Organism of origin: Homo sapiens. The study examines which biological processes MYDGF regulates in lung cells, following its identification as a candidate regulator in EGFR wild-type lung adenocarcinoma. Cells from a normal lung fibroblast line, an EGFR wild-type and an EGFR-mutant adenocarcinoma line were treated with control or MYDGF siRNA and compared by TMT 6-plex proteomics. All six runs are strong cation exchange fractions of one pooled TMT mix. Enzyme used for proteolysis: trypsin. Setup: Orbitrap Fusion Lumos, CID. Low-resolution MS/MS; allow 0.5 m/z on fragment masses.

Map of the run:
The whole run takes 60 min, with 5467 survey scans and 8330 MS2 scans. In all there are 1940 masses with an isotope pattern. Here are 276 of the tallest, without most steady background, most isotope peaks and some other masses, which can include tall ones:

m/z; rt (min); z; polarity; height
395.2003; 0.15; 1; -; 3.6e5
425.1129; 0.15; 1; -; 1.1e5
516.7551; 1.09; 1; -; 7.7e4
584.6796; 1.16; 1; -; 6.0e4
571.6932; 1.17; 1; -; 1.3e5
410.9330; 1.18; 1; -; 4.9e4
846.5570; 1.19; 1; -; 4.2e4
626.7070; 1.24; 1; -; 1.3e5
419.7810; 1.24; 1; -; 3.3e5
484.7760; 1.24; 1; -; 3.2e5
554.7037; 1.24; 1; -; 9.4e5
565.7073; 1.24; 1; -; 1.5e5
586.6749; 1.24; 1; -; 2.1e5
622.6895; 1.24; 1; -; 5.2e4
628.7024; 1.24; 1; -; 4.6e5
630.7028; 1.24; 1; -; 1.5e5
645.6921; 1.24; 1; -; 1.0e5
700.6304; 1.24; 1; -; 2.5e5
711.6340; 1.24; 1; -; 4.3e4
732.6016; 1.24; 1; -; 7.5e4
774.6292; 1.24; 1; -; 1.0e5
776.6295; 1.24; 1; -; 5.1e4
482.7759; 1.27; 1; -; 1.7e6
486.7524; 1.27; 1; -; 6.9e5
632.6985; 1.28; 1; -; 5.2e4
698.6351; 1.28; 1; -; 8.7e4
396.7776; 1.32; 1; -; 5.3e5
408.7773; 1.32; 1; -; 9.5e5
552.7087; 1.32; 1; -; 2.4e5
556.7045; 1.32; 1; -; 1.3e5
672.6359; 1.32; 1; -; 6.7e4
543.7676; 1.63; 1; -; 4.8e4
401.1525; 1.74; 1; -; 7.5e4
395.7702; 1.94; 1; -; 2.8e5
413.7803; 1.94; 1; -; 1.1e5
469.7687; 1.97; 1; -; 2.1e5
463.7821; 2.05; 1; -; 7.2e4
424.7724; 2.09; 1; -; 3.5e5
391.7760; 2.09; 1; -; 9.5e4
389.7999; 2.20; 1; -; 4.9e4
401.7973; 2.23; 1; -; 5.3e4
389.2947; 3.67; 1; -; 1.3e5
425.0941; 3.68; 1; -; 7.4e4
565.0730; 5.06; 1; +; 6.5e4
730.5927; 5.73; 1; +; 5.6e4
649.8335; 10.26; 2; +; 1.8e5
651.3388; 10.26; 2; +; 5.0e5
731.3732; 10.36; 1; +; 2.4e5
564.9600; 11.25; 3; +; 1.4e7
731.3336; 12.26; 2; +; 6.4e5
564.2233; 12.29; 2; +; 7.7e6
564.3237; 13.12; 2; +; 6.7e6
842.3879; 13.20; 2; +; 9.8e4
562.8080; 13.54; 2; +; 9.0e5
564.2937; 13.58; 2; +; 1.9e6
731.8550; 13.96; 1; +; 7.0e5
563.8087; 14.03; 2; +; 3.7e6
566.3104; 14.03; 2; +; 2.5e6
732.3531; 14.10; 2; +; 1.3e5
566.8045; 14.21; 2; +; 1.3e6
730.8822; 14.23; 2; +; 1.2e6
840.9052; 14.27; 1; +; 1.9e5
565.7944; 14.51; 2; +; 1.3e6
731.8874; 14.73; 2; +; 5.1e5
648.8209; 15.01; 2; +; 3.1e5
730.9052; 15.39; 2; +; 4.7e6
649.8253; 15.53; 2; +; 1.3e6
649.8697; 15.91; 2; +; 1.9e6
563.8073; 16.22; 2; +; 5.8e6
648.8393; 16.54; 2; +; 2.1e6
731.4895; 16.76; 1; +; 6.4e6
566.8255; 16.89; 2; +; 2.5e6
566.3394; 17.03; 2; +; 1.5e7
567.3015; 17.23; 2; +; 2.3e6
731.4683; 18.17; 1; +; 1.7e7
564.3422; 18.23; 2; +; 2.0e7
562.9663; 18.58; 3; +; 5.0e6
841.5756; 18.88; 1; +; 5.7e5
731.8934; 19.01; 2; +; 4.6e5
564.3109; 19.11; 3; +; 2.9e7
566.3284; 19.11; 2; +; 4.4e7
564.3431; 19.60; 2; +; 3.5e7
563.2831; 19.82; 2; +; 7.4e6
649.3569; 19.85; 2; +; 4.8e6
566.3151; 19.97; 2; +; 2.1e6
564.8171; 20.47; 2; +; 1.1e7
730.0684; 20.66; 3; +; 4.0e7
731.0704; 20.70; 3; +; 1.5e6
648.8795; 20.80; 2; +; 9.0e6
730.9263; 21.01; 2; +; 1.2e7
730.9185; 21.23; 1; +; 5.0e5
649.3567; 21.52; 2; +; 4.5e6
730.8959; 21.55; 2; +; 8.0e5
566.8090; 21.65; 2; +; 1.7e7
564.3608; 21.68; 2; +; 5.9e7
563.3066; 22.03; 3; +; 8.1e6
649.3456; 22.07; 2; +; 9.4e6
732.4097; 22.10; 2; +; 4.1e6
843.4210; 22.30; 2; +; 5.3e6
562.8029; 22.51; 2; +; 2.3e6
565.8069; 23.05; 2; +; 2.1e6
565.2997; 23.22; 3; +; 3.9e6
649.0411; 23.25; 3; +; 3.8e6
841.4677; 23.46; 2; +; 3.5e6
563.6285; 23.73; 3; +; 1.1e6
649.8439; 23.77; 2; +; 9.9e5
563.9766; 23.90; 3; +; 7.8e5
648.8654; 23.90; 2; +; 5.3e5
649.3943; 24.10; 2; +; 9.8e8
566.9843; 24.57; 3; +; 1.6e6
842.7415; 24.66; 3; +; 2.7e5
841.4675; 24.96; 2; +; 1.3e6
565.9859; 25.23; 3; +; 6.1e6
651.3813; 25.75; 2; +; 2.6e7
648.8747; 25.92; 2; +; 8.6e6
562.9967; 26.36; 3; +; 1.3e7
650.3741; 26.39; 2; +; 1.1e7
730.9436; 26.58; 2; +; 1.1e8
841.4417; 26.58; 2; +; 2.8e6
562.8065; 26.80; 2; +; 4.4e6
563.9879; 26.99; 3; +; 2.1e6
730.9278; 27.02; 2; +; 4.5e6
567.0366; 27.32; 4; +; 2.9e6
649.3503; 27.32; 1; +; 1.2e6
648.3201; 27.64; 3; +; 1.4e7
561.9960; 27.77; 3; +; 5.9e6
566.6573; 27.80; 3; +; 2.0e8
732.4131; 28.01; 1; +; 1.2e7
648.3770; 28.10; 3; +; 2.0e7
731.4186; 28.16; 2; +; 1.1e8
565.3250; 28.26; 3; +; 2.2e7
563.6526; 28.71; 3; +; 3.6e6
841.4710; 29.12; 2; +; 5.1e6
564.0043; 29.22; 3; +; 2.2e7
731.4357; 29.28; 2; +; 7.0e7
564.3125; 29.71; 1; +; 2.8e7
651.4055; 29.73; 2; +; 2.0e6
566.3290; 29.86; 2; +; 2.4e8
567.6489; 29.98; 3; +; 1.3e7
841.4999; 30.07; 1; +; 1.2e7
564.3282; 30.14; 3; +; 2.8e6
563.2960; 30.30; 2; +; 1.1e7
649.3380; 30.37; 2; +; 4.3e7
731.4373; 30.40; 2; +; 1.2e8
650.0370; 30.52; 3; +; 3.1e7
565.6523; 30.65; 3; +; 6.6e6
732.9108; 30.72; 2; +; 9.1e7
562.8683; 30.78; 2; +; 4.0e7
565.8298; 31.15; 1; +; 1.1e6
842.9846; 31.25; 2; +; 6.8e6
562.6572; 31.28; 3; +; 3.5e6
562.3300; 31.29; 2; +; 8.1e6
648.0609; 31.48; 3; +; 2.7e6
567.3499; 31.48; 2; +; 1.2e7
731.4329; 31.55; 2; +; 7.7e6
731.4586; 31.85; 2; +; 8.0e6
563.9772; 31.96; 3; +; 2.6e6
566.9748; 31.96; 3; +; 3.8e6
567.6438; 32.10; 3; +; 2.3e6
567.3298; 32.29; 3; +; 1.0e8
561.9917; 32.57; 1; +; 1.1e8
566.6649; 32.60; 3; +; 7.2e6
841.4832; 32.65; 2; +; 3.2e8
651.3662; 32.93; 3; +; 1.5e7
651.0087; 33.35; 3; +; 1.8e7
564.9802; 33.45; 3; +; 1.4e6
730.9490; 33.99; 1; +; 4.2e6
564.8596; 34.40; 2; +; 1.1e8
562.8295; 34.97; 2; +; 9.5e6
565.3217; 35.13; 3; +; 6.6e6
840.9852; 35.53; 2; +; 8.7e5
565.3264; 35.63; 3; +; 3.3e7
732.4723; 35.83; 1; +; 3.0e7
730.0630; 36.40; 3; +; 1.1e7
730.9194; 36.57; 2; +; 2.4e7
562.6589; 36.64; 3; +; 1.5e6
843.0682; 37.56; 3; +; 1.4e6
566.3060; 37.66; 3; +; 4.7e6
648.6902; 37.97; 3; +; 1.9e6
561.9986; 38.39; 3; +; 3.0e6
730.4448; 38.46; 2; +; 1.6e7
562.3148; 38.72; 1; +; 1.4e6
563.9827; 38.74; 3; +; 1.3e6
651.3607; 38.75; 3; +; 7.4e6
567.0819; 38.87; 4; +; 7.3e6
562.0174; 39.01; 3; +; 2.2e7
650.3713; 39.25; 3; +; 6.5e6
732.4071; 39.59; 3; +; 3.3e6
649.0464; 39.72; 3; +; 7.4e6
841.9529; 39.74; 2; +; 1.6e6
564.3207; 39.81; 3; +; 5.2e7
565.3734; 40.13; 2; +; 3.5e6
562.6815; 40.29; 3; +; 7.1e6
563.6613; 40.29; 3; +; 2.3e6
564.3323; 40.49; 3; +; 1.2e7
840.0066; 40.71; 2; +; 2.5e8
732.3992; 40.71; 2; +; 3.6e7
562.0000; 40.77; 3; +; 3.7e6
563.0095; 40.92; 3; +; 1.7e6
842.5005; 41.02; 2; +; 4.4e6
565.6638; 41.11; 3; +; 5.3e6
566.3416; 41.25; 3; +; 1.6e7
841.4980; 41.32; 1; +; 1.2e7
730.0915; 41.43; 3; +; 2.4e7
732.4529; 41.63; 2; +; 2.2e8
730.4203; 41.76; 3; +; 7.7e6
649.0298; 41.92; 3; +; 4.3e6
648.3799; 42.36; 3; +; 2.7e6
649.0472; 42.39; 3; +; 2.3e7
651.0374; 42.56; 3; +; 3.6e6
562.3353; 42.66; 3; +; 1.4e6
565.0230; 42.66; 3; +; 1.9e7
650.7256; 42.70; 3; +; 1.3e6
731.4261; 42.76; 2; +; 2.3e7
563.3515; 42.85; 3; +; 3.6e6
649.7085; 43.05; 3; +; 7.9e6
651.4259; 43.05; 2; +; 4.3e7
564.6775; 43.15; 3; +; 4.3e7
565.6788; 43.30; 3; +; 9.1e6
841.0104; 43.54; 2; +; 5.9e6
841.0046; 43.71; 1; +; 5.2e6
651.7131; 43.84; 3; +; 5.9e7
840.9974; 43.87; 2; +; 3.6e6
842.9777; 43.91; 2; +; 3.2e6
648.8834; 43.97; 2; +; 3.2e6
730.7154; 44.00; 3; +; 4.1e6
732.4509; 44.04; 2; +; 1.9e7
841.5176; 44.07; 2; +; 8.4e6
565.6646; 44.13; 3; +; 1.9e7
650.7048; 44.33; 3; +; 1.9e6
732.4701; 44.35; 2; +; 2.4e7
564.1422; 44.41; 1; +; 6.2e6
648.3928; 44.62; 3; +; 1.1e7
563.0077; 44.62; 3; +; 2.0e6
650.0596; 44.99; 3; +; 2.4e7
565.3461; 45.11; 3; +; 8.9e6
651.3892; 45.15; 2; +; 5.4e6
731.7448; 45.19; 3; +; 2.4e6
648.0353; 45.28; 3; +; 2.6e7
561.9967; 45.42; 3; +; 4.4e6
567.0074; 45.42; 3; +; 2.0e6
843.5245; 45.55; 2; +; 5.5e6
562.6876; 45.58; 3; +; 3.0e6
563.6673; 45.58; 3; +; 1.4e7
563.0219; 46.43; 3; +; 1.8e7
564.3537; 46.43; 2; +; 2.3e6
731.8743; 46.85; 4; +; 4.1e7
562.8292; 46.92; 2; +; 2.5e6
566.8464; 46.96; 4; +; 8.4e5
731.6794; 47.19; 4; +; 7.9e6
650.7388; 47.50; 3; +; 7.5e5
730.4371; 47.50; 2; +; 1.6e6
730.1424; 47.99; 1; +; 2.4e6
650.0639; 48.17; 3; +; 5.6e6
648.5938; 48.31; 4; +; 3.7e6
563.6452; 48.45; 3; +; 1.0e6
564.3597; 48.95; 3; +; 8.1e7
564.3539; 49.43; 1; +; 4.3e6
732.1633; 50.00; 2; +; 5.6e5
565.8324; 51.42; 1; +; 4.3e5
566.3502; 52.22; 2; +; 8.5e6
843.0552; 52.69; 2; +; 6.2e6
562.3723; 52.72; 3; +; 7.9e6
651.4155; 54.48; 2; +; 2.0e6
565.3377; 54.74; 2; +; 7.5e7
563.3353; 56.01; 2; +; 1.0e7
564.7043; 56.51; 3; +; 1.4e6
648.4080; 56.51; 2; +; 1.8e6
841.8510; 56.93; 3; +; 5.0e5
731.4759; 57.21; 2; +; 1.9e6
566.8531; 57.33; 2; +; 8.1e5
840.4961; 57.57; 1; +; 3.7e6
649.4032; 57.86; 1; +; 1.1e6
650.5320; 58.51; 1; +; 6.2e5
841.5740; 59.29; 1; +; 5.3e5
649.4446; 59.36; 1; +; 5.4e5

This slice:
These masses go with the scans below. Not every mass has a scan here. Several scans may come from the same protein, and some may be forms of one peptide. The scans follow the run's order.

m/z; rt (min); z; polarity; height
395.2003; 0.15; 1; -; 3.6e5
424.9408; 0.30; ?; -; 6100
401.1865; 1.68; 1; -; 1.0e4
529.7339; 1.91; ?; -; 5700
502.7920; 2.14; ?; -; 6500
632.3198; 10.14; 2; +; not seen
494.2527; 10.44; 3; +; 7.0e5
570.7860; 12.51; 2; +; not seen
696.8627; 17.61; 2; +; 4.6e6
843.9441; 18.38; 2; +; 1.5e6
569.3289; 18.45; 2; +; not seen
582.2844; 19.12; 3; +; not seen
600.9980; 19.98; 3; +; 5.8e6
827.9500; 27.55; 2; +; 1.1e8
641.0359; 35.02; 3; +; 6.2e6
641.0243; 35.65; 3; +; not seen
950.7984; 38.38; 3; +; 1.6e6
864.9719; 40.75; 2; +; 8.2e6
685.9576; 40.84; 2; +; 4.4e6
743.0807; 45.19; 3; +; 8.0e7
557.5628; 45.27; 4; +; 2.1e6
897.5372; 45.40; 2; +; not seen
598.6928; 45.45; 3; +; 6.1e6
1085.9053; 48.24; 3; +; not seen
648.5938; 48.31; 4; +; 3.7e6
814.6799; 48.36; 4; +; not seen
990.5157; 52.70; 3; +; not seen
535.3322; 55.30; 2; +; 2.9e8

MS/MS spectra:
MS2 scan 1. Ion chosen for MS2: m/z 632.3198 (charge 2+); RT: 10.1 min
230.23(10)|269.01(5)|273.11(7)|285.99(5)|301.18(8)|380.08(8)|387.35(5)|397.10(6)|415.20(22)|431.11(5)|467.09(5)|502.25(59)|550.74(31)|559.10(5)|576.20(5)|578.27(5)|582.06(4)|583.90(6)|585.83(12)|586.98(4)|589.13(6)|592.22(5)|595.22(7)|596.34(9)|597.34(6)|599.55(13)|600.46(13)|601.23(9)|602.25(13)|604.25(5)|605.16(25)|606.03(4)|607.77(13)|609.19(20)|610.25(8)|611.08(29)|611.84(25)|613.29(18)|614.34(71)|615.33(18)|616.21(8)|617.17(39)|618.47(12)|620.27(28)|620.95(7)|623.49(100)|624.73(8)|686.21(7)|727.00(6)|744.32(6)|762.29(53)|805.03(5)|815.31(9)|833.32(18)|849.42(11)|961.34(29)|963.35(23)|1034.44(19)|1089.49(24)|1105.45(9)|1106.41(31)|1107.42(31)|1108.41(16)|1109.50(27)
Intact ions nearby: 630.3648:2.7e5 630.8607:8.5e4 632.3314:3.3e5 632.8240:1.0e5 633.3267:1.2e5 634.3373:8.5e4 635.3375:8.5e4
Fragment assignments: 273.11 [a1], 285.99 [y2-NH3], 301.18 [b1], 397.10 [b2-H2O], 415.20 [b2], 431.11 [y3], 502.25 [y4], 605.16 [a3], 613.29 [y5-H2O], 623.49 [precursor-H2O^2], 744.32 [b4-H2O], 762.29 [b4], 815.31 [b5-H2O], 833.32 [b5], 849.42 [y6], 961.34 [b6], 963.35 [y7], 1089.49 [b7]
Peptide call: (+229.16)-ANW(+31.99)EAQQR
Conf.: very likely, 85%
Next best: something else - long shot, 15%
Source protein: Septin-7 (SEPTIN7, Q16181)

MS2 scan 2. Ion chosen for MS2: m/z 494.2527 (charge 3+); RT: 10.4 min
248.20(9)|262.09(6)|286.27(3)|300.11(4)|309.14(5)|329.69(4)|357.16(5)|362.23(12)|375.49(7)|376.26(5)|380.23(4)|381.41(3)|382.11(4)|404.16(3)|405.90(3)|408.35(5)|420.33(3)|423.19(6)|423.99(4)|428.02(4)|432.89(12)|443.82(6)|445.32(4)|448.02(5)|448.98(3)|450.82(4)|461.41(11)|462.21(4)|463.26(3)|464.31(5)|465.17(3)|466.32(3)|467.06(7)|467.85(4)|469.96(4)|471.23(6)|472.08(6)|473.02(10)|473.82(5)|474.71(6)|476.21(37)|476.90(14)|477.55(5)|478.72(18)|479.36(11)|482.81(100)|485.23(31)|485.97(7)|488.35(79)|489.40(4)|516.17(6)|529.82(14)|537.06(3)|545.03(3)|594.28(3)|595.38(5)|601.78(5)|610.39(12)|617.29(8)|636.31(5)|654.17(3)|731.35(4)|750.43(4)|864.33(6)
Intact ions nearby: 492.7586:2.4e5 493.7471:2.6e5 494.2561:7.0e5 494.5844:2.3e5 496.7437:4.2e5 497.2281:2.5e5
Fragment assignments: 262.09 [y2], 432.89 [y7^2], 445.32 [b2], 482.81 [y8^2], 516.17 [b3], 610.39 [b9^2], 617.29 [b4], 636.31 [y5], 731.35 [b5], 750.43 [y6], 864.33 [y7]
Peptide call: (+229.16)-TNATNNM(+15.99)NLSR
Conf.: near certain, 99%
Source protein: E3 ubiquitin-protein ligase HECTD1 (HECTD1, Q9ULT8)

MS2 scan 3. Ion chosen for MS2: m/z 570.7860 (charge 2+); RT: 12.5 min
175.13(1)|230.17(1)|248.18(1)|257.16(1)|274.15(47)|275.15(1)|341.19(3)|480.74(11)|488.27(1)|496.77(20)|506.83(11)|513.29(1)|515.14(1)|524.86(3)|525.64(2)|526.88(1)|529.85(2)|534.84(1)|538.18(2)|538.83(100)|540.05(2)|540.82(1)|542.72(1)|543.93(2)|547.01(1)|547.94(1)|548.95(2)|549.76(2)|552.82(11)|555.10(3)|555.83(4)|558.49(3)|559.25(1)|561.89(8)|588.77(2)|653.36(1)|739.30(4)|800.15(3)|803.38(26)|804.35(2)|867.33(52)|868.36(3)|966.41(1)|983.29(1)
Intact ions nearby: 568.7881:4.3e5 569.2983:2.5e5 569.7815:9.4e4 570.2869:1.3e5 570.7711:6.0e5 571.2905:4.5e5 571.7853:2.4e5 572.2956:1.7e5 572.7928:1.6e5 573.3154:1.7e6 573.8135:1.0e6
Fragment assignments: 274.15 [y2], 561.89 [precursor-H2O^2], 867.33 [b5], 868.36 [b5+i]
Peptide call: (+229.16)-M(+15.99)M(+15.99)EVDVR
Conf.: very likely, 90%
Source protein: Sphingosine-1-phosphate lyase 1 (SGPL1, O95470)

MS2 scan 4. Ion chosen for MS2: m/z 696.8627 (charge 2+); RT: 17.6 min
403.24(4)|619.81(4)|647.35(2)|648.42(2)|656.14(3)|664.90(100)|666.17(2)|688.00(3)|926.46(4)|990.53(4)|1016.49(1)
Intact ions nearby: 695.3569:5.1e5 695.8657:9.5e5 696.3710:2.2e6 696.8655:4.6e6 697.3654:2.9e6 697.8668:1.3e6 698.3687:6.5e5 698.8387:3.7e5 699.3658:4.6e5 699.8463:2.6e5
Fragment assignments: 403.24 [y3], 688.00 [precursor-H2O^2], 990.53 [b7], 1016.49 [y9]
Peptide call: (+229.16)-M(+15.99)SLNIADNNR
Conf.: toss-up, 60%
Next best: something else - toss-up, 40%
Source protein: E3 ubiquitin-protein ligase AMFR (AMFR, Q9UKV5), if the peptide is right

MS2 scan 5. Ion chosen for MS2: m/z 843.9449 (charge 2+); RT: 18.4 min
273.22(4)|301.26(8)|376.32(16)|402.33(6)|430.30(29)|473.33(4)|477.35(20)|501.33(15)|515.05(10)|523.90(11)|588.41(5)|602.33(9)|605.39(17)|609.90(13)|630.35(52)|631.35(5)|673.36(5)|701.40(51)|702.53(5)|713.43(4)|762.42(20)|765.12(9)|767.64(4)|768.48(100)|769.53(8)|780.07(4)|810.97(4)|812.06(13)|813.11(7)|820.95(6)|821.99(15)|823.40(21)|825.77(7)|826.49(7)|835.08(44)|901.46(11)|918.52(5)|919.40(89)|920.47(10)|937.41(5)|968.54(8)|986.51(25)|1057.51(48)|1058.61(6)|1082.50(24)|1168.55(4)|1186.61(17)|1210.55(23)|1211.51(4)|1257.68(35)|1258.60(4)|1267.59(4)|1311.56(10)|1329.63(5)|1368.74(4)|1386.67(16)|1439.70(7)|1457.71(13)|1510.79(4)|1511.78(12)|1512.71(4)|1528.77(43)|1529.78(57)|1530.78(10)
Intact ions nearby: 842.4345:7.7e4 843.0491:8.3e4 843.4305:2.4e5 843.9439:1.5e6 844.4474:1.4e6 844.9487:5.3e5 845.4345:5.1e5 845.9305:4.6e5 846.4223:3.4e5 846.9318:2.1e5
Fragment assignments: 273.22 [a1], 301.26 [b1], 376.32 [y1], 402.33 [a2], 430.30 [b2], 473.33 [a3], 477.35 [y2], 501.33 [b3], 588.41 [y3-NH3], 602.33 [a4], 605.39 [y3], 630.35 [b4], 631.35 [b4+i], 673.36 [a5], 701.40 [b5], 702.53 [b5+i], 768.48 [y4], 769.53 [y4+i], 835.08 [precursor-H2O^2], 901.46 [b6-H2O], 919.40 [b6], 920.47 [b6+i], 968.54 [y5-H2O], 986.51 [y5], 1057.51 [y6], 1058.61 [y6+i], 1082.50 [b7], 1168.55 [y7-H2O], 1186.61 [y7], 1210.55 [b8], 1211.51 [b8+i], 1257.68 [y8], 1258.60 [y8+i], 1311.56 [b9], 1368.74 [y9-H2O], 1386.67 [y9]
Peptide call: (+229.16)-AEAEAW(+31.99)YQTK(+229.16)
Conf.: very likely, 90%
Source protein: Keratin, type II cytoskeletal 7 (KRT7, P08729) (or a close relative)

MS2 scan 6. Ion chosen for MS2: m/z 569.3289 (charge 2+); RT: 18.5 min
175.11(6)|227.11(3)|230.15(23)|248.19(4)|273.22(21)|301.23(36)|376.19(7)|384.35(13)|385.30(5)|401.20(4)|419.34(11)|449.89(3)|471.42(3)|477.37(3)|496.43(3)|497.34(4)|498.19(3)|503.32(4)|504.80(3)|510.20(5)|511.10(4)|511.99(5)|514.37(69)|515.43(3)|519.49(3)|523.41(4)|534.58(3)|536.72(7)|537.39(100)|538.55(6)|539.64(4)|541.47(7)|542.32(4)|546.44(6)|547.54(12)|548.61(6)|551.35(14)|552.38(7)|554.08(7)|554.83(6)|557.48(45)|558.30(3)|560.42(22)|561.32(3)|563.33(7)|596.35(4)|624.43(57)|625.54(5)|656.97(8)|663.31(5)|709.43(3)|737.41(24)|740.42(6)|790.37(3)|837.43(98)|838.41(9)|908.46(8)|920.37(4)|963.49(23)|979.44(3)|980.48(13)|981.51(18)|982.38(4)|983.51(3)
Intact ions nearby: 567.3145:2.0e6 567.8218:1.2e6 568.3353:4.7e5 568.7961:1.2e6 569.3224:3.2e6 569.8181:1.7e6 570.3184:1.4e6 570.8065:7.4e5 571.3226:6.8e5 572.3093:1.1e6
Fragment assignments: 175.11 [y1], 273.22 [a1], 301.23 [b1], 401.20 [y3], 419.34 [y7^2], 477.37 [b3-H2O], 497.34 [y4-NH3], 514.37 [y4], 515.43 [y4+i], 560.42 [precursor-H2O^2], 596.35 [a4], 624.43 [b4], 625.54 [b4+i], 709.43 [a5], 737.41 [b5], 740.42 [y6], 837.43 [y7], 838.41 [y7+i], 963.49 [b7]
Peptide call: (+229.16)-APPELPER
Conf.: very likely, 95%
Source protein: EEF1A lysine methyltransferase 4 (EEF1AKMT4, P0DPD7) (or a close relative)

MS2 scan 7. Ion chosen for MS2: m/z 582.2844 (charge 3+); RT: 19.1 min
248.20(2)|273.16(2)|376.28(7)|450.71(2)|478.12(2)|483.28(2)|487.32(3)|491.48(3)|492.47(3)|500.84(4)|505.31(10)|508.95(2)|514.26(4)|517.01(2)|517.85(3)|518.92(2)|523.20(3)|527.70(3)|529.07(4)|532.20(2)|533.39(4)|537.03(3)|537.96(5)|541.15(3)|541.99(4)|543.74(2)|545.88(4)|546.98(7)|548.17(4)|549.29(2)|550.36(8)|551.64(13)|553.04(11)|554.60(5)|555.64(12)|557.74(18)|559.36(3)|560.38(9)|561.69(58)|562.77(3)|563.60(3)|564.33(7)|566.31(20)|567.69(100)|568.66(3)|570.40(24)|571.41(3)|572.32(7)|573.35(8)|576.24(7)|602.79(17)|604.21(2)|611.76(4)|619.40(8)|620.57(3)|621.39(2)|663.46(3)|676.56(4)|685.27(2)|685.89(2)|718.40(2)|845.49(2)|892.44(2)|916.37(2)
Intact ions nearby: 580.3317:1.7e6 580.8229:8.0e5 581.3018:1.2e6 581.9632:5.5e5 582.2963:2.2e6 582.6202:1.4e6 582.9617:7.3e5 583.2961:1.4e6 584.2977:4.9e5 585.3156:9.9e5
Fragment assignments: nothing assigned
Peptide call: no confident match

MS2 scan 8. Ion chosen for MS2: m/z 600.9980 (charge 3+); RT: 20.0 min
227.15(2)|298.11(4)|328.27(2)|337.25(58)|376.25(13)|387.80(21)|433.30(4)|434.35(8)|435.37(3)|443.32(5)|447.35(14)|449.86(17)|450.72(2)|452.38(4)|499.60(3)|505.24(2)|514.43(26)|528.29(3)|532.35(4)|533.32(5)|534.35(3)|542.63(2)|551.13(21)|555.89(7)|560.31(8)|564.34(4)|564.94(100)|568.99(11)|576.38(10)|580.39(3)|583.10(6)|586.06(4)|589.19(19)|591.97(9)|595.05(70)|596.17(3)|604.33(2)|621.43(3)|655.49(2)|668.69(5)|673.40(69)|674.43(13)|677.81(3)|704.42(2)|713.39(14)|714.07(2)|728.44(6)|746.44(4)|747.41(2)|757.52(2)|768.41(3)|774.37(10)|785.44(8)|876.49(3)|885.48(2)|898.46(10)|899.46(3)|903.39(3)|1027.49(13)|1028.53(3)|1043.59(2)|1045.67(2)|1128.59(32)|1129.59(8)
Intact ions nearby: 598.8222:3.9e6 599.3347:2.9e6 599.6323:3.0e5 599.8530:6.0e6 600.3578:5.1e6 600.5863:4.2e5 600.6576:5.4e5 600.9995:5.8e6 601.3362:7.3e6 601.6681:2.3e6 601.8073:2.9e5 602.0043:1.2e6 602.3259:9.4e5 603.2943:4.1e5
Fragment assignments: 337.25 [y4^2], 376.25 [y1], 387.80 [y5^2], 447.35 [y2], 449.86 [b7^2], 452.38 [y6^2], 505.24 [b8-H2O^2], 514.43 [b8^2], 532.35 [a3], 560.31 [b3], 564.94 [b9^2], 576.38 [y3], 595.05 [precursor-H2O^3], 604.33 [b10-H2O^2], 621.43 [y10^2], 655.49 [y4-H2O], 673.40 [y4], 674.43 [y4+i], 677.81 [b11^2], 704.42 [b12-H2O^2], 713.39 [b12^2], 728.44 [b5], 768.41 [b6-NH3], 774.37 [y5], 785.44 [b6], 898.46 [b7], 899.46 [b7+i], 1027.49 [b8], 1028.53 [b8+i], 1128.59 [b9], 1129.59 [b9+i]
Peptide call: (+229.16)-NSEPAGLETPEAK(+229.16)
Conf.: near certain, 99%
Source protein: Bifunctional glutamate/proline--tRNA ligase (EPRS1, P07814)

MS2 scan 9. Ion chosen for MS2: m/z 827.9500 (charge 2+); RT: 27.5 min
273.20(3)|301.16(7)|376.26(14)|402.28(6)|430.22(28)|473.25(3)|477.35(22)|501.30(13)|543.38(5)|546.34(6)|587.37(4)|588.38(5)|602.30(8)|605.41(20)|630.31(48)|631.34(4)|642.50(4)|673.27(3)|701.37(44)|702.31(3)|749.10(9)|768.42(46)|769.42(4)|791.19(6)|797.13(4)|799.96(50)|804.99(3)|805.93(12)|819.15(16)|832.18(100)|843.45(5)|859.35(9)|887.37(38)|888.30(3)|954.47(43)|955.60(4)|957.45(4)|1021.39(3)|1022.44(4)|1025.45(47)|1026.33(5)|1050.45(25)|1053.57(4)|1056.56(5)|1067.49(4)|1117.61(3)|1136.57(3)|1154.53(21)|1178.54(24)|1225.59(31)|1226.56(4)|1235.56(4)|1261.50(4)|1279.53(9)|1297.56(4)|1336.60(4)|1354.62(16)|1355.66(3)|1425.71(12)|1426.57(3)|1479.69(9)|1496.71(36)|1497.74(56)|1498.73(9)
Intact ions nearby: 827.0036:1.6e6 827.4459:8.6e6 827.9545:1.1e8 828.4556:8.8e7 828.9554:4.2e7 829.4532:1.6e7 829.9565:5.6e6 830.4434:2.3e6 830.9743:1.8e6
Against scan 5, this peptide measures about 31.99 Da lighter. Recurring here: scan 5's b2, b3, b4, b5, y1, y2, y3 and y4. Moved by the same mass: that scan's b6 to 887.37, b7 to 1050.45, b8 to 1178.54, b9 to 1279.53, y5 to 954.47.
Fragment assignments: 273.20 [a1], 301.16 [b1], 376.26 [y1], 402.28 [a2], 430.22 [b2], 473.25 [a3], 477.35 [y2], 501.30 [b3], 587.37 [y3-H2O], 588.38 [y3-NH3], 602.30 [a4], 605.41 [y3], 630.31 [b4], 631.34 [b4+i], 673.27 [a5], 701.37 [b5], 702.31 [b5+i], 768.42 [y4], 769.42 [y4+i], 819.15 [precursor-H2O^2], 859.35 [a6], 887.37 [b6], 888.30 [b6+i], 954.47 [y5], 955.60 [y5+i], 1022.44 [a7], 1025.45 [y6], 1026.33 [y6+i], 1050.45 [b7], 1136.57 [y7-H2O], 1154.53 [y7], 1178.54 [b8], 1225.59 [y8], 1226.56 [y8+i], 1261.50 [b9-H2O], 1279.53 [b9], 1336.60 [y9-H2O], 1354.62 [y9], 1355.66 [y9+i]
Peptide call: (+229.16)-AEAEAWYQTK(+229.16)
Conf.: near certain, 99%
Source protein: Keratin, type II cytoskeletal 7 (KRT7, P08729) (or a close relative)

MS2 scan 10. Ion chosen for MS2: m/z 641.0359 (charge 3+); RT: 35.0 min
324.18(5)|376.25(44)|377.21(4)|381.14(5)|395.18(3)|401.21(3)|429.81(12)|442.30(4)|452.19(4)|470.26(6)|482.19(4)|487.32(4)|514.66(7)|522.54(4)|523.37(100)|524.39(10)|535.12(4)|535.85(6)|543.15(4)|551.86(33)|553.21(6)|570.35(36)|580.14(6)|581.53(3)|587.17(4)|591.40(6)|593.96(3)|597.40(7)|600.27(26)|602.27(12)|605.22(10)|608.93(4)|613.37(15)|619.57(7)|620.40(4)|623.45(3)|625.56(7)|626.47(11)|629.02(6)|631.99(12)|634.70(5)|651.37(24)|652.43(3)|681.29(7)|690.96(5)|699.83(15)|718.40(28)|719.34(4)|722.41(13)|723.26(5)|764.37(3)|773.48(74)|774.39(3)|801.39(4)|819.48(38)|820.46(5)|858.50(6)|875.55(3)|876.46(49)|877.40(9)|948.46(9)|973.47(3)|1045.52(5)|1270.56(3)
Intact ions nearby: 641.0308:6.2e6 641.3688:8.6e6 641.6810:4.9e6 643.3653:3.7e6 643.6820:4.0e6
Fragment assignments: 376.25 [y1], 377.21 [y1+i], 429.81 [b6-H2O^2], 487.32 [b7^2], 523.37 [y2 or y7^2], 535.85 [b8^2], 551.86 [y8^2], 600.27 [b9^2], 602.27 [y9^2], 605.22 [b3], 651.37 [y3], 652.43 [y3+i], 699.83 [b11^2], 718.40 [b4], 719.34 [b4+i], 722.41 [y4], 723.26 [y4+i], 773.48 [b12^2], 819.48 [b5], 820.46 [b5+i], 858.50 [b6-H2O], 876.46 [b6], 877.40 [b6+i], 948.46 [y6], 973.47 [b7], 1045.52 [y7]
Peptide call: (+229.16)-M(+31.99)VIITGPPEAQFK(+229.16)
Conf.: very likely, 85%
Next best: something else - long shot, 15%
Source protein: Insulin-like growth factor 2 mRNA-binding protein 1 (IGF2BP1, Q9NZI8) (or a close relative)

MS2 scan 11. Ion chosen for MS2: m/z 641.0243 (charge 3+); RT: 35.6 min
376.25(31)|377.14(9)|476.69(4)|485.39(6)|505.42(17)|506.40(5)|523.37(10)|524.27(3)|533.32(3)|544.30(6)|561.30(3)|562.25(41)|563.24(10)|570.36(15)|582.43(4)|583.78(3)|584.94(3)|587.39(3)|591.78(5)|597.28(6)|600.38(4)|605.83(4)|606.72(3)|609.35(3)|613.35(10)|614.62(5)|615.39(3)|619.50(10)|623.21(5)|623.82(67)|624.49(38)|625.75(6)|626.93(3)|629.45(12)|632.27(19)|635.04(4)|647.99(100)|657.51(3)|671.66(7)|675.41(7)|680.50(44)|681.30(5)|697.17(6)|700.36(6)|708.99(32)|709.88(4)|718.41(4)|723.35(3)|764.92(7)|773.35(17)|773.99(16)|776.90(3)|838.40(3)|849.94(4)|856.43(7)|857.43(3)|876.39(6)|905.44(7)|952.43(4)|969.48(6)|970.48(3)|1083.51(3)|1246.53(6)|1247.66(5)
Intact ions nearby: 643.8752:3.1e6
Fragment assignments: 376.25 [y1], 377.14 [y1+i], 485.39 [b7^2], 505.42 [y2], 506.40 [y2+i], 544.30 [y3-H2O], 562.25 [y3], 563.24 [y3+i], 597.28 [y8^2], 613.35 [b4], 623.82 [b9^2], 675.41 [y4], 680.50 [b10^2], 708.99 [b11^2], 773.35 [b12^2], 856.43 [b6], 857.43 [b6+i], 952.43 [y6], 969.48 [b7], 970.48 [b7+i], 1083.51 [b8], 1246.53 [b9], 1247.66 [b9+i]
Peptide call: (+229.16)-GLNVDQLNM(+31.99)LGEK(+229.16)
Conf.: very likely, 90%
Source protein: Signal transducer and activator of transcription 1-alpha/beta (STAT1, P42224)

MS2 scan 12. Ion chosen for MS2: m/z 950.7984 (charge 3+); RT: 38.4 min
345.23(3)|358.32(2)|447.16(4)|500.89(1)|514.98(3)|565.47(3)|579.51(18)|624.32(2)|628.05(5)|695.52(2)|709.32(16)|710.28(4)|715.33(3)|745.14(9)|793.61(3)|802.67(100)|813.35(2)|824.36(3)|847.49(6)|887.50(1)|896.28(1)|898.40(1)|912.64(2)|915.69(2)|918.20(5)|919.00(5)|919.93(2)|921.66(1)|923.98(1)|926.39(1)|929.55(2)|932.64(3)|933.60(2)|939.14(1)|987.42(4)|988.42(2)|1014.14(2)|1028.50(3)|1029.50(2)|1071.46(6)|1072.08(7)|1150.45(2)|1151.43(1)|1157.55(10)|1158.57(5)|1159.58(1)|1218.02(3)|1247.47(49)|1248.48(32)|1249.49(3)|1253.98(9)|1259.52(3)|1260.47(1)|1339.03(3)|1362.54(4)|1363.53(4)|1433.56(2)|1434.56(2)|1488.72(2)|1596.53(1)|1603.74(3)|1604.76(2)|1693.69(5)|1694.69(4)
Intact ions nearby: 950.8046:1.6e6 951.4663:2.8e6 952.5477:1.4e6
Fragment assignments: 345.23 [b1], 514.98 [b7^2], 579.51 [b8^2], 624.32 [y9^2], 628.05 [b9^2], 709.32 [y5], 710.28 [y5+i], 715.33 [b4], 745.14 [b11^2], 802.67 [b12^2], 824.36 [y6], 847.49 [y13^2], 932.64 [b14^2], 987.42 [y7], 988.42 [y7+i], 1028.50 [b7], 1029.50 [b7+i], 1071.46 [b16^2], 1150.45 [y8], 1151.43 [y8+i], 1157.55 [b8], 1158.57 [b8+i], 1218.02 [b18^2], 1247.47 [y9], 1248.48 [y9+i], 1253.98 [y20^2], 1362.54 [y10], 1363.53 [y10+i], 1433.56 [y11], 1488.72 [b11], 1603.74 [b12], 1604.76 [b12+i], 1693.69 [y13], 1694.69 [y13+i]
Peptide call: (+229.16)-DVRDTVLEPYADPYYDYEIER
Conf.: near certain, 99%
Source protein: Zinc finger CCCH domain-containing protein 18 (ZC3H18, Q86VM9)

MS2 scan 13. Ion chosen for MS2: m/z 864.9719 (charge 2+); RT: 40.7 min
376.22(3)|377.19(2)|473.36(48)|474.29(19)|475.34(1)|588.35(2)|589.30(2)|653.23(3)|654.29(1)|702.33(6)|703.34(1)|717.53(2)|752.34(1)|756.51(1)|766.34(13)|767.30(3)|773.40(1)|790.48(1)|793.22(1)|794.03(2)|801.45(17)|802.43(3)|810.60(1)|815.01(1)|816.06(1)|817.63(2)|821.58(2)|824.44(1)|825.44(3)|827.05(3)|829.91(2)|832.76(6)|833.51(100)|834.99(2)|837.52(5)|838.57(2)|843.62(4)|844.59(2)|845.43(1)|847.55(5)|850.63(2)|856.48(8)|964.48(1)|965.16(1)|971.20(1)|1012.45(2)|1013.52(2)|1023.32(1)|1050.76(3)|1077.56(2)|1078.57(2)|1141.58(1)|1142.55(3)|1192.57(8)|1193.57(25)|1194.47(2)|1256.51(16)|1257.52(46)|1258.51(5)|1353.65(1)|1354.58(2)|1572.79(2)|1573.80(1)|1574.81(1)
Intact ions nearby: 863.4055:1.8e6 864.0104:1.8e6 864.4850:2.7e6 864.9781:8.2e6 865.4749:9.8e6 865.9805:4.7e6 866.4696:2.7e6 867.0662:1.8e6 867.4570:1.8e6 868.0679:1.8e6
Fragment assignments: 376.22 [y1], 473.36 [y2], 474.29 [y2+i], 588.35 [y3], 653.23 [b3], 654.29 [b3+i], 766.34 [b4], 767.30 [b4+i], 837.52 [a5], 1141.58 [b7], 1256.51 [b8], 1353.65 [b9], 1354.58 [b9+i]
Peptide call: (+229.16)-M(+15.99)FEIVFEDPK(+229.16)
Conf.: near certain, 99%
Source protein: Bifunctional glutamate/proline--tRNA ligase (EPRS1, P07814)

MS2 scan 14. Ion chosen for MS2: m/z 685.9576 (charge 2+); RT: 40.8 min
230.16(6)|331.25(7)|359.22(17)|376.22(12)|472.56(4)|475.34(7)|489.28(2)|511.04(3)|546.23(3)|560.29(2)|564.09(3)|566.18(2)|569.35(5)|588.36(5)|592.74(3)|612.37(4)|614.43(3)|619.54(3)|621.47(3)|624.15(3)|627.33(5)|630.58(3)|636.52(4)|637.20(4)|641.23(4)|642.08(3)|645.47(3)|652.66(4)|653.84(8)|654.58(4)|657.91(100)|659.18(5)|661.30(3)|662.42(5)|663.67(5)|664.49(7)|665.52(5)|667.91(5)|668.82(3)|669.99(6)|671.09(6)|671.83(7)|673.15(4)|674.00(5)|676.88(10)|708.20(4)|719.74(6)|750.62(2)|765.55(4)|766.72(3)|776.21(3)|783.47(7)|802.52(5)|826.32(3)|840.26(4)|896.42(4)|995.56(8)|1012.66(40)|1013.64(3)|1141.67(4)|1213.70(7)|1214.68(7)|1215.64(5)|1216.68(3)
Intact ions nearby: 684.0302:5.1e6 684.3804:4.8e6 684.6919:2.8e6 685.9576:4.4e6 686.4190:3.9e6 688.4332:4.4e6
Fragment assignments: 331.25 [a1], 359.22 [b1], 376.22 [y1], 475.34 [y2], 569.35 [b3], 588.36 [y3], 676.88 [precursor-H2O^2], 783.47 [b5], 802.52 [y5], 995.56 [b7], 1012.66 [y7], 1013.64 [y7+i]
Peptide call: (+229.16)-EPLLTLVK(+229.16)
Conf.: very likely, 95%
Source protein: 26S proteasome non-ATPase regulatory subunit 2 (PSMD2, Q13200)

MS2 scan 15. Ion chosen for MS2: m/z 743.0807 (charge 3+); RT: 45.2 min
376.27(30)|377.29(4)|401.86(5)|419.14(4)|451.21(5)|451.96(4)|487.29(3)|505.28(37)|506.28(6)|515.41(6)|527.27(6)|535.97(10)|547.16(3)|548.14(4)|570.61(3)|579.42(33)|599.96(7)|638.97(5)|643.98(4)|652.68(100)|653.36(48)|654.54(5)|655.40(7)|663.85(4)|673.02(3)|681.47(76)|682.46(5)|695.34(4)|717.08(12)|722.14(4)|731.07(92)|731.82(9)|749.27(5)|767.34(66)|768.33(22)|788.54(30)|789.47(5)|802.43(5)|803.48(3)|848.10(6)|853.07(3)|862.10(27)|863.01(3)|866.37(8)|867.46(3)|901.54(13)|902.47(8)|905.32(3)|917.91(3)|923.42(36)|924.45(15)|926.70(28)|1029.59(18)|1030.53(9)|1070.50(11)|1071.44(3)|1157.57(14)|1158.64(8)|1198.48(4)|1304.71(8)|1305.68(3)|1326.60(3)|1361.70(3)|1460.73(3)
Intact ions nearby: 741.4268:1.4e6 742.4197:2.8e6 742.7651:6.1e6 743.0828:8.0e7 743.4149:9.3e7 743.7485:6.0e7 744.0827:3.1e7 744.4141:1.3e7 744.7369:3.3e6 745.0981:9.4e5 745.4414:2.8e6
Fragment assignments: 376.27 [y1], 377.29 [y1+i], 487.29 [y2-H2O], 505.28 [y2], 515.41 [b7^2], 535.97 [y7^2], 579.42 [b8^2], 599.96 [y8^2], 643.98 [b9-H2O^2], 652.68 [b9^2], 655.40 [b4], 663.85 [y9^2], 681.47 [b10^2], 731.07 [b11^2], 767.34 [y4], 768.33 [y4+i], 788.54 [b12^2], 802.43 [b5], 803.48 [b5+i], 853.07 [b13-H2O^2], 862.10 [b13^2], 866.37 [y5], 867.46 [y5+i], 901.54 [b6], 902.47 [b6+i], 923.42 [y6], 924.45 [y6+i], 926.70 [b14^2], 1029.59 [b7], 1030.53 [b7+i], 1070.50 [y7], 1071.44 [y7+i], 1157.57 [b8], 1158.64 [b8+i], 1198.48 [y8], 1304.71 [b9], 1305.68 [b9+i], 1326.60 [y9], 1361.70 [b10], 1460.73 [b11]
Peptide call: (+229.16)-ALLQM(+15.99)VQQFGVDFEK(+229.16)
Conf.: near certain, 99%
Source protein: Dynamin-2 (DNM2, P50570)

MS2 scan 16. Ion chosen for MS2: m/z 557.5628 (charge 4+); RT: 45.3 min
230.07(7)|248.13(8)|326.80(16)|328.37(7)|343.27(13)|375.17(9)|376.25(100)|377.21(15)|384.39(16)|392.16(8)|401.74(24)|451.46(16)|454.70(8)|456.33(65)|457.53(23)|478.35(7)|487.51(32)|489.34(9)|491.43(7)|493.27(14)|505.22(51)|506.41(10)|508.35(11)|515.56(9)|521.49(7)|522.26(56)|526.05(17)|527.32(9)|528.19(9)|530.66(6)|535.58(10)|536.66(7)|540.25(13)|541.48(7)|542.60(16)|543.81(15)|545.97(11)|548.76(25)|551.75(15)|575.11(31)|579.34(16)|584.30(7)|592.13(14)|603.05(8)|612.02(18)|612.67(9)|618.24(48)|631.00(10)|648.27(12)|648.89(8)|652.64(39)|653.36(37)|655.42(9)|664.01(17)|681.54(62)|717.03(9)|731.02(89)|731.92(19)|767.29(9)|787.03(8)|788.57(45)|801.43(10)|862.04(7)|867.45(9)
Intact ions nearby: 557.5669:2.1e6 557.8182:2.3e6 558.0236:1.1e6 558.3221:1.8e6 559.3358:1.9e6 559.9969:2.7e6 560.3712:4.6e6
Same neutral mass as scan 15, in a different charge state and at about the same time. The peaks in common include scan 15's b10^2, b11^2, b12^2, b13^2, y1, y2, y4 and y9^2.
Fragment assignments: 326.80 [y3^2], 376.25 [y1], 377.21 [y1+i], 384.39 [y4^2], 505.22 [y2], 506.41 [y2+i], 515.56 [b7^2], 527.32 [b3], 579.34 [b8^2], 653.36 [b9^2], 655.42 [b4], 664.01 [y9^2], 681.54 [b10^2], 731.02 [b11^2], 767.29 [y4], 787.03 [y11^2], 788.57 [b12^2], 862.04 [b13^2]
Peptide call: (+229.16)-ALLQM(+15.99)VQQFGVDFEK(+229.16)
Conf.: near certain, 99%
Source protein: Dynamin-2 (DNM2, P50570)

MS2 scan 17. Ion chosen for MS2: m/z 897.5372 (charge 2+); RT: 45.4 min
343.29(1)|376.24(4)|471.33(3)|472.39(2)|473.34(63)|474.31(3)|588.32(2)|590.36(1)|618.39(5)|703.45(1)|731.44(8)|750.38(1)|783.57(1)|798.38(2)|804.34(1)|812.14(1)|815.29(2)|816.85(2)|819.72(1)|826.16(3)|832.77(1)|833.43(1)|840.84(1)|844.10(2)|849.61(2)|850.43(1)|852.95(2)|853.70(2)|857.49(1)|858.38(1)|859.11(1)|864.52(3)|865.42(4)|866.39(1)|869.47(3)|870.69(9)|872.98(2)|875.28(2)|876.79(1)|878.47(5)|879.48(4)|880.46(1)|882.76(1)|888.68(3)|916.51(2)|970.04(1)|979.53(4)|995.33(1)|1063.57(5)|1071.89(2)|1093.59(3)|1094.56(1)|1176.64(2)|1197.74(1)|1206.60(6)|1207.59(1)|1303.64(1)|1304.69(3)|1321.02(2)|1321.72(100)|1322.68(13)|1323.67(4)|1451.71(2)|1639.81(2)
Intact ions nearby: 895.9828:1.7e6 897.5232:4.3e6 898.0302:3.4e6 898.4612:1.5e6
Fragment assignments: 376.24 [y1], 471.33 [b2], 473.34 [y2], 474.31 [y2+i], 588.32 [y3], 618.39 [b3], 731.44 [b4], 798.38 [y5-NH3], 878.47 [b5], 888.68 [precursor-H2O^2], 979.53 [b6], 1063.57 [y7], 1093.59 [b7], 1094.56 [b7+i], 1176.64 [y8], 1206.60 [b8], 1207.59 [b8+i], 1304.69 [b9-NH3], 1321.72 [b9], 1322.68 [b9+i]
Peptide call: (+229.16)-LQFIFTNIDPK(+229.16)
Conf.: near certain, 99%
Source protein: Kinetochore protein Spc25 (SPC25, Q9HBM1)

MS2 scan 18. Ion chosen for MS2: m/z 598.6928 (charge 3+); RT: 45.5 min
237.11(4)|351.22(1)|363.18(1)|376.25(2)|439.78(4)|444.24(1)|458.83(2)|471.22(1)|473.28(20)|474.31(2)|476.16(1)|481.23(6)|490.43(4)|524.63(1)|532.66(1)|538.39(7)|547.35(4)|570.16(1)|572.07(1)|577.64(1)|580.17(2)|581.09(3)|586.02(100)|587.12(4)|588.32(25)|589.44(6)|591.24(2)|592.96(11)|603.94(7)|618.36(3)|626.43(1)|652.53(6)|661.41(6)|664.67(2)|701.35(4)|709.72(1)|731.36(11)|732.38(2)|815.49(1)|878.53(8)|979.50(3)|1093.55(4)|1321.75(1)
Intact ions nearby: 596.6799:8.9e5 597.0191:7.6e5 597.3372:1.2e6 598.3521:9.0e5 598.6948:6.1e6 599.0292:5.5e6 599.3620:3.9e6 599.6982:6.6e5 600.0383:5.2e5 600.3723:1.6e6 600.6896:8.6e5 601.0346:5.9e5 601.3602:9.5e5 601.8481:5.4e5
Same neutral mass as scan 17, at another charge and at about the same time. The peaks in common include scan 17's b4, b5, b6, b7, b9, y1, y2 and y3.
Fragment assignments: 237.11 [y2^2], 376.25 [y1], 439.78 [b5^2], 471.22 [b2], 473.28 [y2], 474.31 [y2+i], 481.23 [b6-H2O^2], 490.43 [b6^2], 538.39 [b7-H2O^2], 547.35 [b7^2], 588.32 [y3], 589.44 [y3+i], 592.96 [precursor-H2O^3], 603.94 [b8^2], 618.36 [b3], 652.53 [b9-H2O^2], 661.41 [b9^2], 701.35 [y4], 731.36 [b4], 732.38 [b4+i], 815.49 [y5], 878.53 [b5], 979.50 [b6], 1093.55 [b7], 1321.75 [b9]
Peptide call: (+229.16)-LQFIFTNIDPK(+229.16)
Conf.: near certain, 99%
Source protein: Kinetochore protein Spc25 (SPC25, Q9HBM1)

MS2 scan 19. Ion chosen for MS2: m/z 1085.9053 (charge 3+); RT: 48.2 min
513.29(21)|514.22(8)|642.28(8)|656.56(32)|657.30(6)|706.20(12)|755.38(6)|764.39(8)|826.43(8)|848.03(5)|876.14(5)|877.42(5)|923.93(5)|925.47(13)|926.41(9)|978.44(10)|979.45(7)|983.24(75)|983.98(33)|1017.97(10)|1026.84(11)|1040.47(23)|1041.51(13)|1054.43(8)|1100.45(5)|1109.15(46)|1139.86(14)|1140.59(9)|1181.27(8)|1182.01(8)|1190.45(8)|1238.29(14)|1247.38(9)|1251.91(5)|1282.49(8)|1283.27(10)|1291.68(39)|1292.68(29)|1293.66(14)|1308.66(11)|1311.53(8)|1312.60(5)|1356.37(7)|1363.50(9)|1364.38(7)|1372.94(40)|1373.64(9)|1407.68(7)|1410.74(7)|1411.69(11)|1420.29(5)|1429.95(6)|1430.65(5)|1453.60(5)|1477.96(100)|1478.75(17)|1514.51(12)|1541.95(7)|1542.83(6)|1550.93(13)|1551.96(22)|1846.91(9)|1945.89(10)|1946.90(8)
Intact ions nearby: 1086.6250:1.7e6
Fragment assignments: 513.29 [b3], 514.22 [b3+i], 642.28 [b4], 656.56 [b10^2], 706.20 [b11^2], 755.38 [b5], 764.39 [y6], 826.43 [b6], 876.14 [b14^2], 877.42 [y7], 923.93 [y16^2], 925.47 [b7 or b15^2], 978.44 [y8], 979.45 [y8+i], 983.24 [b16^2], 1017.97 [b17-NH3^2 or b17-H2O^2], 1026.84 [b17^2], 1040.47 [b8], 1041.51 [b8+i], 1139.86 [b19^2], 1181.27 [b20-H2O^2], 1190.45 [b20^2], 1282.49 [b22^2], 1291.68 [y11], 1292.68 [y11+i], 1311.53 [b10], 1312.60 [b10+i], 1410.74 [b11], 1429.95 [y25^2]
Peptide call: (+229.16)-PADEIAVDRDVPWGVDSLITLAFQDQR
Conf.: near certain, 99%
Source protein: Fascin (FSCN1, Q16658)

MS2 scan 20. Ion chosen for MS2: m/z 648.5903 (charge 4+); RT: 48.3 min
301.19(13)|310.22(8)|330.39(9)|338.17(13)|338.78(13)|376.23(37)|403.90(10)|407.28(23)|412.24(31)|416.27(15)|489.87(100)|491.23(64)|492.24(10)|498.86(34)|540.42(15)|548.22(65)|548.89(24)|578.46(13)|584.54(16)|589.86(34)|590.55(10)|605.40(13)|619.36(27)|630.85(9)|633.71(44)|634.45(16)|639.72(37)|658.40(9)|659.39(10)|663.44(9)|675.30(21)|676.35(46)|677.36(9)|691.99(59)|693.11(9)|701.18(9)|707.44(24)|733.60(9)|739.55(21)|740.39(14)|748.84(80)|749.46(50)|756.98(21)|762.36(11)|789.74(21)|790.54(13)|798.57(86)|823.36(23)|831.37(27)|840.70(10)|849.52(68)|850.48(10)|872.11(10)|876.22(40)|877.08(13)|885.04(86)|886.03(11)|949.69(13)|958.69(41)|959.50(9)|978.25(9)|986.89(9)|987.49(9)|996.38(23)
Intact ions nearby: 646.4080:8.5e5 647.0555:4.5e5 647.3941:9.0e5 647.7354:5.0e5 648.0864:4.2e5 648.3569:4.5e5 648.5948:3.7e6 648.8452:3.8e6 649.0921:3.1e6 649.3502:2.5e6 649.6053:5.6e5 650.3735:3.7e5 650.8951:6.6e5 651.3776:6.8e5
Fragment assignments: 310.22 [y3^2], 376.23 [y1], 412.24 [y5^2], 491.23 [y2 or b2], 540.42 [y8^2], 589.86 [y9^2], 619.36 [y3], 633.71 [b10^2], 663.44 [y10^2], 675.30 [b4], 676.35 [y4], 677.36 [y4+i], 691.99 [y11^2], 707.44 [b11^2], 748.84 [y12^2], 756.98 [b12^2], 762.36 [b5], 798.57 [y13^2], 823.36 [y5], 831.37 [b6-H2O], 849.52 [b14^2], 872.11 [y14^2], 885.04 [b15^2], 958.69 [b16^2], 986.89 [b17^2], 996.38 [b7]
Peptide call: (+229.16)-M(+15.99)NLASSFVNGFVNAAFGQDK(+229.16)
Conf.: near certain, 99%
Source protein: 26S proteasome non-ATPase regulatory subunit 2 (PSMD2, Q13200)

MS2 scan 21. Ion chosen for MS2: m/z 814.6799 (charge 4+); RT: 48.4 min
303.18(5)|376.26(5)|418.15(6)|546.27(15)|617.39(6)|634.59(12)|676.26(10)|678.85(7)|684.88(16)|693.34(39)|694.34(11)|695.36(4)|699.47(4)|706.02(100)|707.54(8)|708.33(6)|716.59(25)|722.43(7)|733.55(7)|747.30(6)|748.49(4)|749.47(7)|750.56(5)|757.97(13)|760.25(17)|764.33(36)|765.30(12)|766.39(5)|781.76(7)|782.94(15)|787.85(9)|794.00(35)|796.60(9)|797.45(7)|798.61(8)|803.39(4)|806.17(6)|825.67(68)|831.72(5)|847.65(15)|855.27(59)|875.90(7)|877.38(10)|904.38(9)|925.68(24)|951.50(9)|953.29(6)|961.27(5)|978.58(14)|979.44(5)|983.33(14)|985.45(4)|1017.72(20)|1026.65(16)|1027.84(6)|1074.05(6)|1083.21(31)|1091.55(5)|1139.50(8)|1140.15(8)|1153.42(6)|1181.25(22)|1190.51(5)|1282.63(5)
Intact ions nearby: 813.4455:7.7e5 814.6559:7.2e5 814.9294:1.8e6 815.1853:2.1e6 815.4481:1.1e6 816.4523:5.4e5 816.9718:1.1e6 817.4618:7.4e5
Same neutral mass as scan 19, in a different charge state and at about the same time. Shared peaks include scan 19's b11^2, b14^2, b16^2, b17^2, y6, y7 and y8.
Fragment assignments: 303.18 [y2], 418.15 [y3], 546.27 [y4], 676.26 [y5-NH3], 693.34 [y5], 694.34 [y5+i], 706.02 [b11^2], 747.30 [y6-NH3], 764.33 [y6], 765.30 [y6+i], 847.65 [b13^2], 875.90 [b14^2], 877.38 [y7], 925.68 [b15^2 or b7], 978.58 [y8], 979.44 [y8+i], 983.33 [b16^2], 1017.72 [b17-H2O^2], 1026.65 [b17^2], 1083.21 [b18^2], 1091.55 [y9], 1181.25 [b20-H2O^2]
Peptide call: (+229.16)-PADEIAVDRDVPWGVDSLITLAFQDQR
Conf.: near certain, 99%
Source protein: Fascin (FSCN1, Q16658)

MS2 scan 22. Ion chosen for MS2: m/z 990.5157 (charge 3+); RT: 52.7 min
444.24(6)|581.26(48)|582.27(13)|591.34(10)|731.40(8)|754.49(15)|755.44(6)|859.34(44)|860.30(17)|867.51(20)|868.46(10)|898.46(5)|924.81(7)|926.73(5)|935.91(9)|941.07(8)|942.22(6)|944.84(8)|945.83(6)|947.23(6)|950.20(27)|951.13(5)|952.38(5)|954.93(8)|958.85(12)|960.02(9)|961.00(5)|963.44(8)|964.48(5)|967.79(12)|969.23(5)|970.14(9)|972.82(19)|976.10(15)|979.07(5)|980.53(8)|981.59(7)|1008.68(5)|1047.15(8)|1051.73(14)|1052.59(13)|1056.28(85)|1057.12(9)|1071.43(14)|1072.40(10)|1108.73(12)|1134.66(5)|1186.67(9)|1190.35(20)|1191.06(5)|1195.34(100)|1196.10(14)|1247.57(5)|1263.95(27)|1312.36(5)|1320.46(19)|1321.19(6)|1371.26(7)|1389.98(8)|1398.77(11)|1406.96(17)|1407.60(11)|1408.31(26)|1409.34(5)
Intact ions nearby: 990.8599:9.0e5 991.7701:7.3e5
Fragment assignments: 444.24 [b2], 581.26 [y5], 582.27 [y5+i], 591.34 [b3], 731.40 [y12^2], 754.49 [b4], 755.44 [b4+i], 859.34 [y7], 860.30 [y7+i], 867.51 [b5], 868.46 [b5+i], 941.07 [b14-H2O^2], 950.20 [b14^2], 980.53 [b6], 1047.15 [b16-H2O^2], 1051.73 [b7 or y18^2], 1056.28 [b16^2], 1071.43 [y9], 1072.40 [y9+i], 1108.73 [y19^2], 1134.66 [b8-H2O], 1190.35 [y20^2], 1195.34 [b18^2], 1263.95 [y21^2], 1312.36 [b20^2], 1320.46 [y22^2]
Peptide call: (+229.16)-TLFYLIATLNESFRPDYDFSTAR
Conf.: near certain, 99%
Source protein: Repressor of RNA polymerase III transcription MAF1 homolog (MAF1, Q9H063)

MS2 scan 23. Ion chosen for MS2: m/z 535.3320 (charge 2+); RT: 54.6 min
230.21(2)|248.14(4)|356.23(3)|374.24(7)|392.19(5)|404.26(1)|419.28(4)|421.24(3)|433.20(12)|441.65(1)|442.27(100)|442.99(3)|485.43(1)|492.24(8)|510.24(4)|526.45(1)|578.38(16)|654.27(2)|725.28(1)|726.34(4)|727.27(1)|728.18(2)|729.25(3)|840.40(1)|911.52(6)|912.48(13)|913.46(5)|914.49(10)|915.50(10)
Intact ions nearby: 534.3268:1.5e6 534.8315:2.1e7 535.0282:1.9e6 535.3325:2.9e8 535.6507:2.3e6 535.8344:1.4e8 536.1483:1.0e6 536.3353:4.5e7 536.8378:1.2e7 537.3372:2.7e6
Fragment assignments: nothing assigned
Peptide call: no peptide assigned

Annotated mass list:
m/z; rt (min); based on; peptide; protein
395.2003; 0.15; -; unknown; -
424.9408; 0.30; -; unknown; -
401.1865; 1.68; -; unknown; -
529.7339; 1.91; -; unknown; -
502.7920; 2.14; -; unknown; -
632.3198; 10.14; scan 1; (+229.16)-ANW(+31.99)EAQQR; SEPTIN7
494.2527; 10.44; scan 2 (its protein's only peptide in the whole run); (+229.16)-TNATNNM(+15.99)NLSR; HECTD1 (rests on one peptide)
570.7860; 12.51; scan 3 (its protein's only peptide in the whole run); (+229.16)-M(+15.99)M(+15.99)EVDVR; SGPL1 (rests on one peptide)
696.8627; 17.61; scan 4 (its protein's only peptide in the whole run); (+229.16)-M(+15.99)SLNIADNNR (uncertain); AMFR, if the peptide is right (rests on one peptide)
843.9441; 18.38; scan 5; (+229.16)-AEAEAW(+31.99)YQTK(+229.16); KRT7 (or a close relative)
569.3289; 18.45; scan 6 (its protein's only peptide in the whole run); (+229.16)-APPELPER; EEF1AKMT4 (or a close relative) (rests on one peptide)
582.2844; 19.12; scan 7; unknown; -
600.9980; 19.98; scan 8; (+229.16)-NSEPAGLETPEAK(+229.16); EPRS1
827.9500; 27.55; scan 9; (+229.16)-AEAEAWYQTK(+229.16); KRT7 (or a close relative)
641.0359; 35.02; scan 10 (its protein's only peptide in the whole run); (+229.16)-M(+31.99)VIITGPPEAQFK(+229.16); IGF2BP1 (or a close relative) (rests on one peptide)
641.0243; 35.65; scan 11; (+229.16)-GLNVDQLNM(+31.99)LGEK(+229.16); STAT1
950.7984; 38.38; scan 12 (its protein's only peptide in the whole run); (+229.16)-DVRDTVLEPYADPYYDYEIER; ZC3H18 (rests on one peptide)
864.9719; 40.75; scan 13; (+229.16)-M(+15.99)FEIVFEDPK(+229.16); EPRS1
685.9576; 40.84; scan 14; (+229.16)-EPLLTLVK(+229.16); PSMD2
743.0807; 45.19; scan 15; (+229.16)-ALLQM(+15.99)VQQFGVDFEK(+229.16); DNM2
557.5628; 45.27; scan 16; (+229.16)-ALLQM(+15.99)VQQFGVDFEK(+229.16); DNM2
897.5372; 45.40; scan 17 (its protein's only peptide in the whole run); (+229.16)-LQFIFTNIDPK(+229.16); SPC25 (rests on one peptide)
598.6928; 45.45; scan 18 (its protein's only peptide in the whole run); (+229.16)-LQFIFTNIDPK(+229.16); SPC25 (rests on one peptide)
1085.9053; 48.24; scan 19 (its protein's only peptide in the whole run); (+229.16)-PADEIAVDRDVPWGVDSLITLAFQDQR; FSCN1 (rests on one peptide)
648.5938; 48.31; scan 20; (+229.16)-M(+15.99)NLASSFVNGFVNAAFGQDK(+229.16); PSMD2
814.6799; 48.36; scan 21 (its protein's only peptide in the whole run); (+229.16)-PADEIAVDRDVPWGVDSLITLAFQDQR; FSCN1 (rests on one peptide)
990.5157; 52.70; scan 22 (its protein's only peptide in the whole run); (+229.16)-TLFYLIATLNESFRPDYDFSTAR; MAF1 (rests on one peptide)
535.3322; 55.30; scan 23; unknown; -

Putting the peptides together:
- Scans 8 and 13: 2 peptides of Bifunctional glutamate/proline--tRNA ligase (EPRS1, P07814). These scans cover residues 890-902 and 1251-1260 of its 1512 residues.
- Scans 14 and 20: 2 peptides of 26S proteasome non-ATPase regulatory subunit 2 (PSMD2, Q13200). These scans cover residues 182-189 and 370-389 of its 908 residues.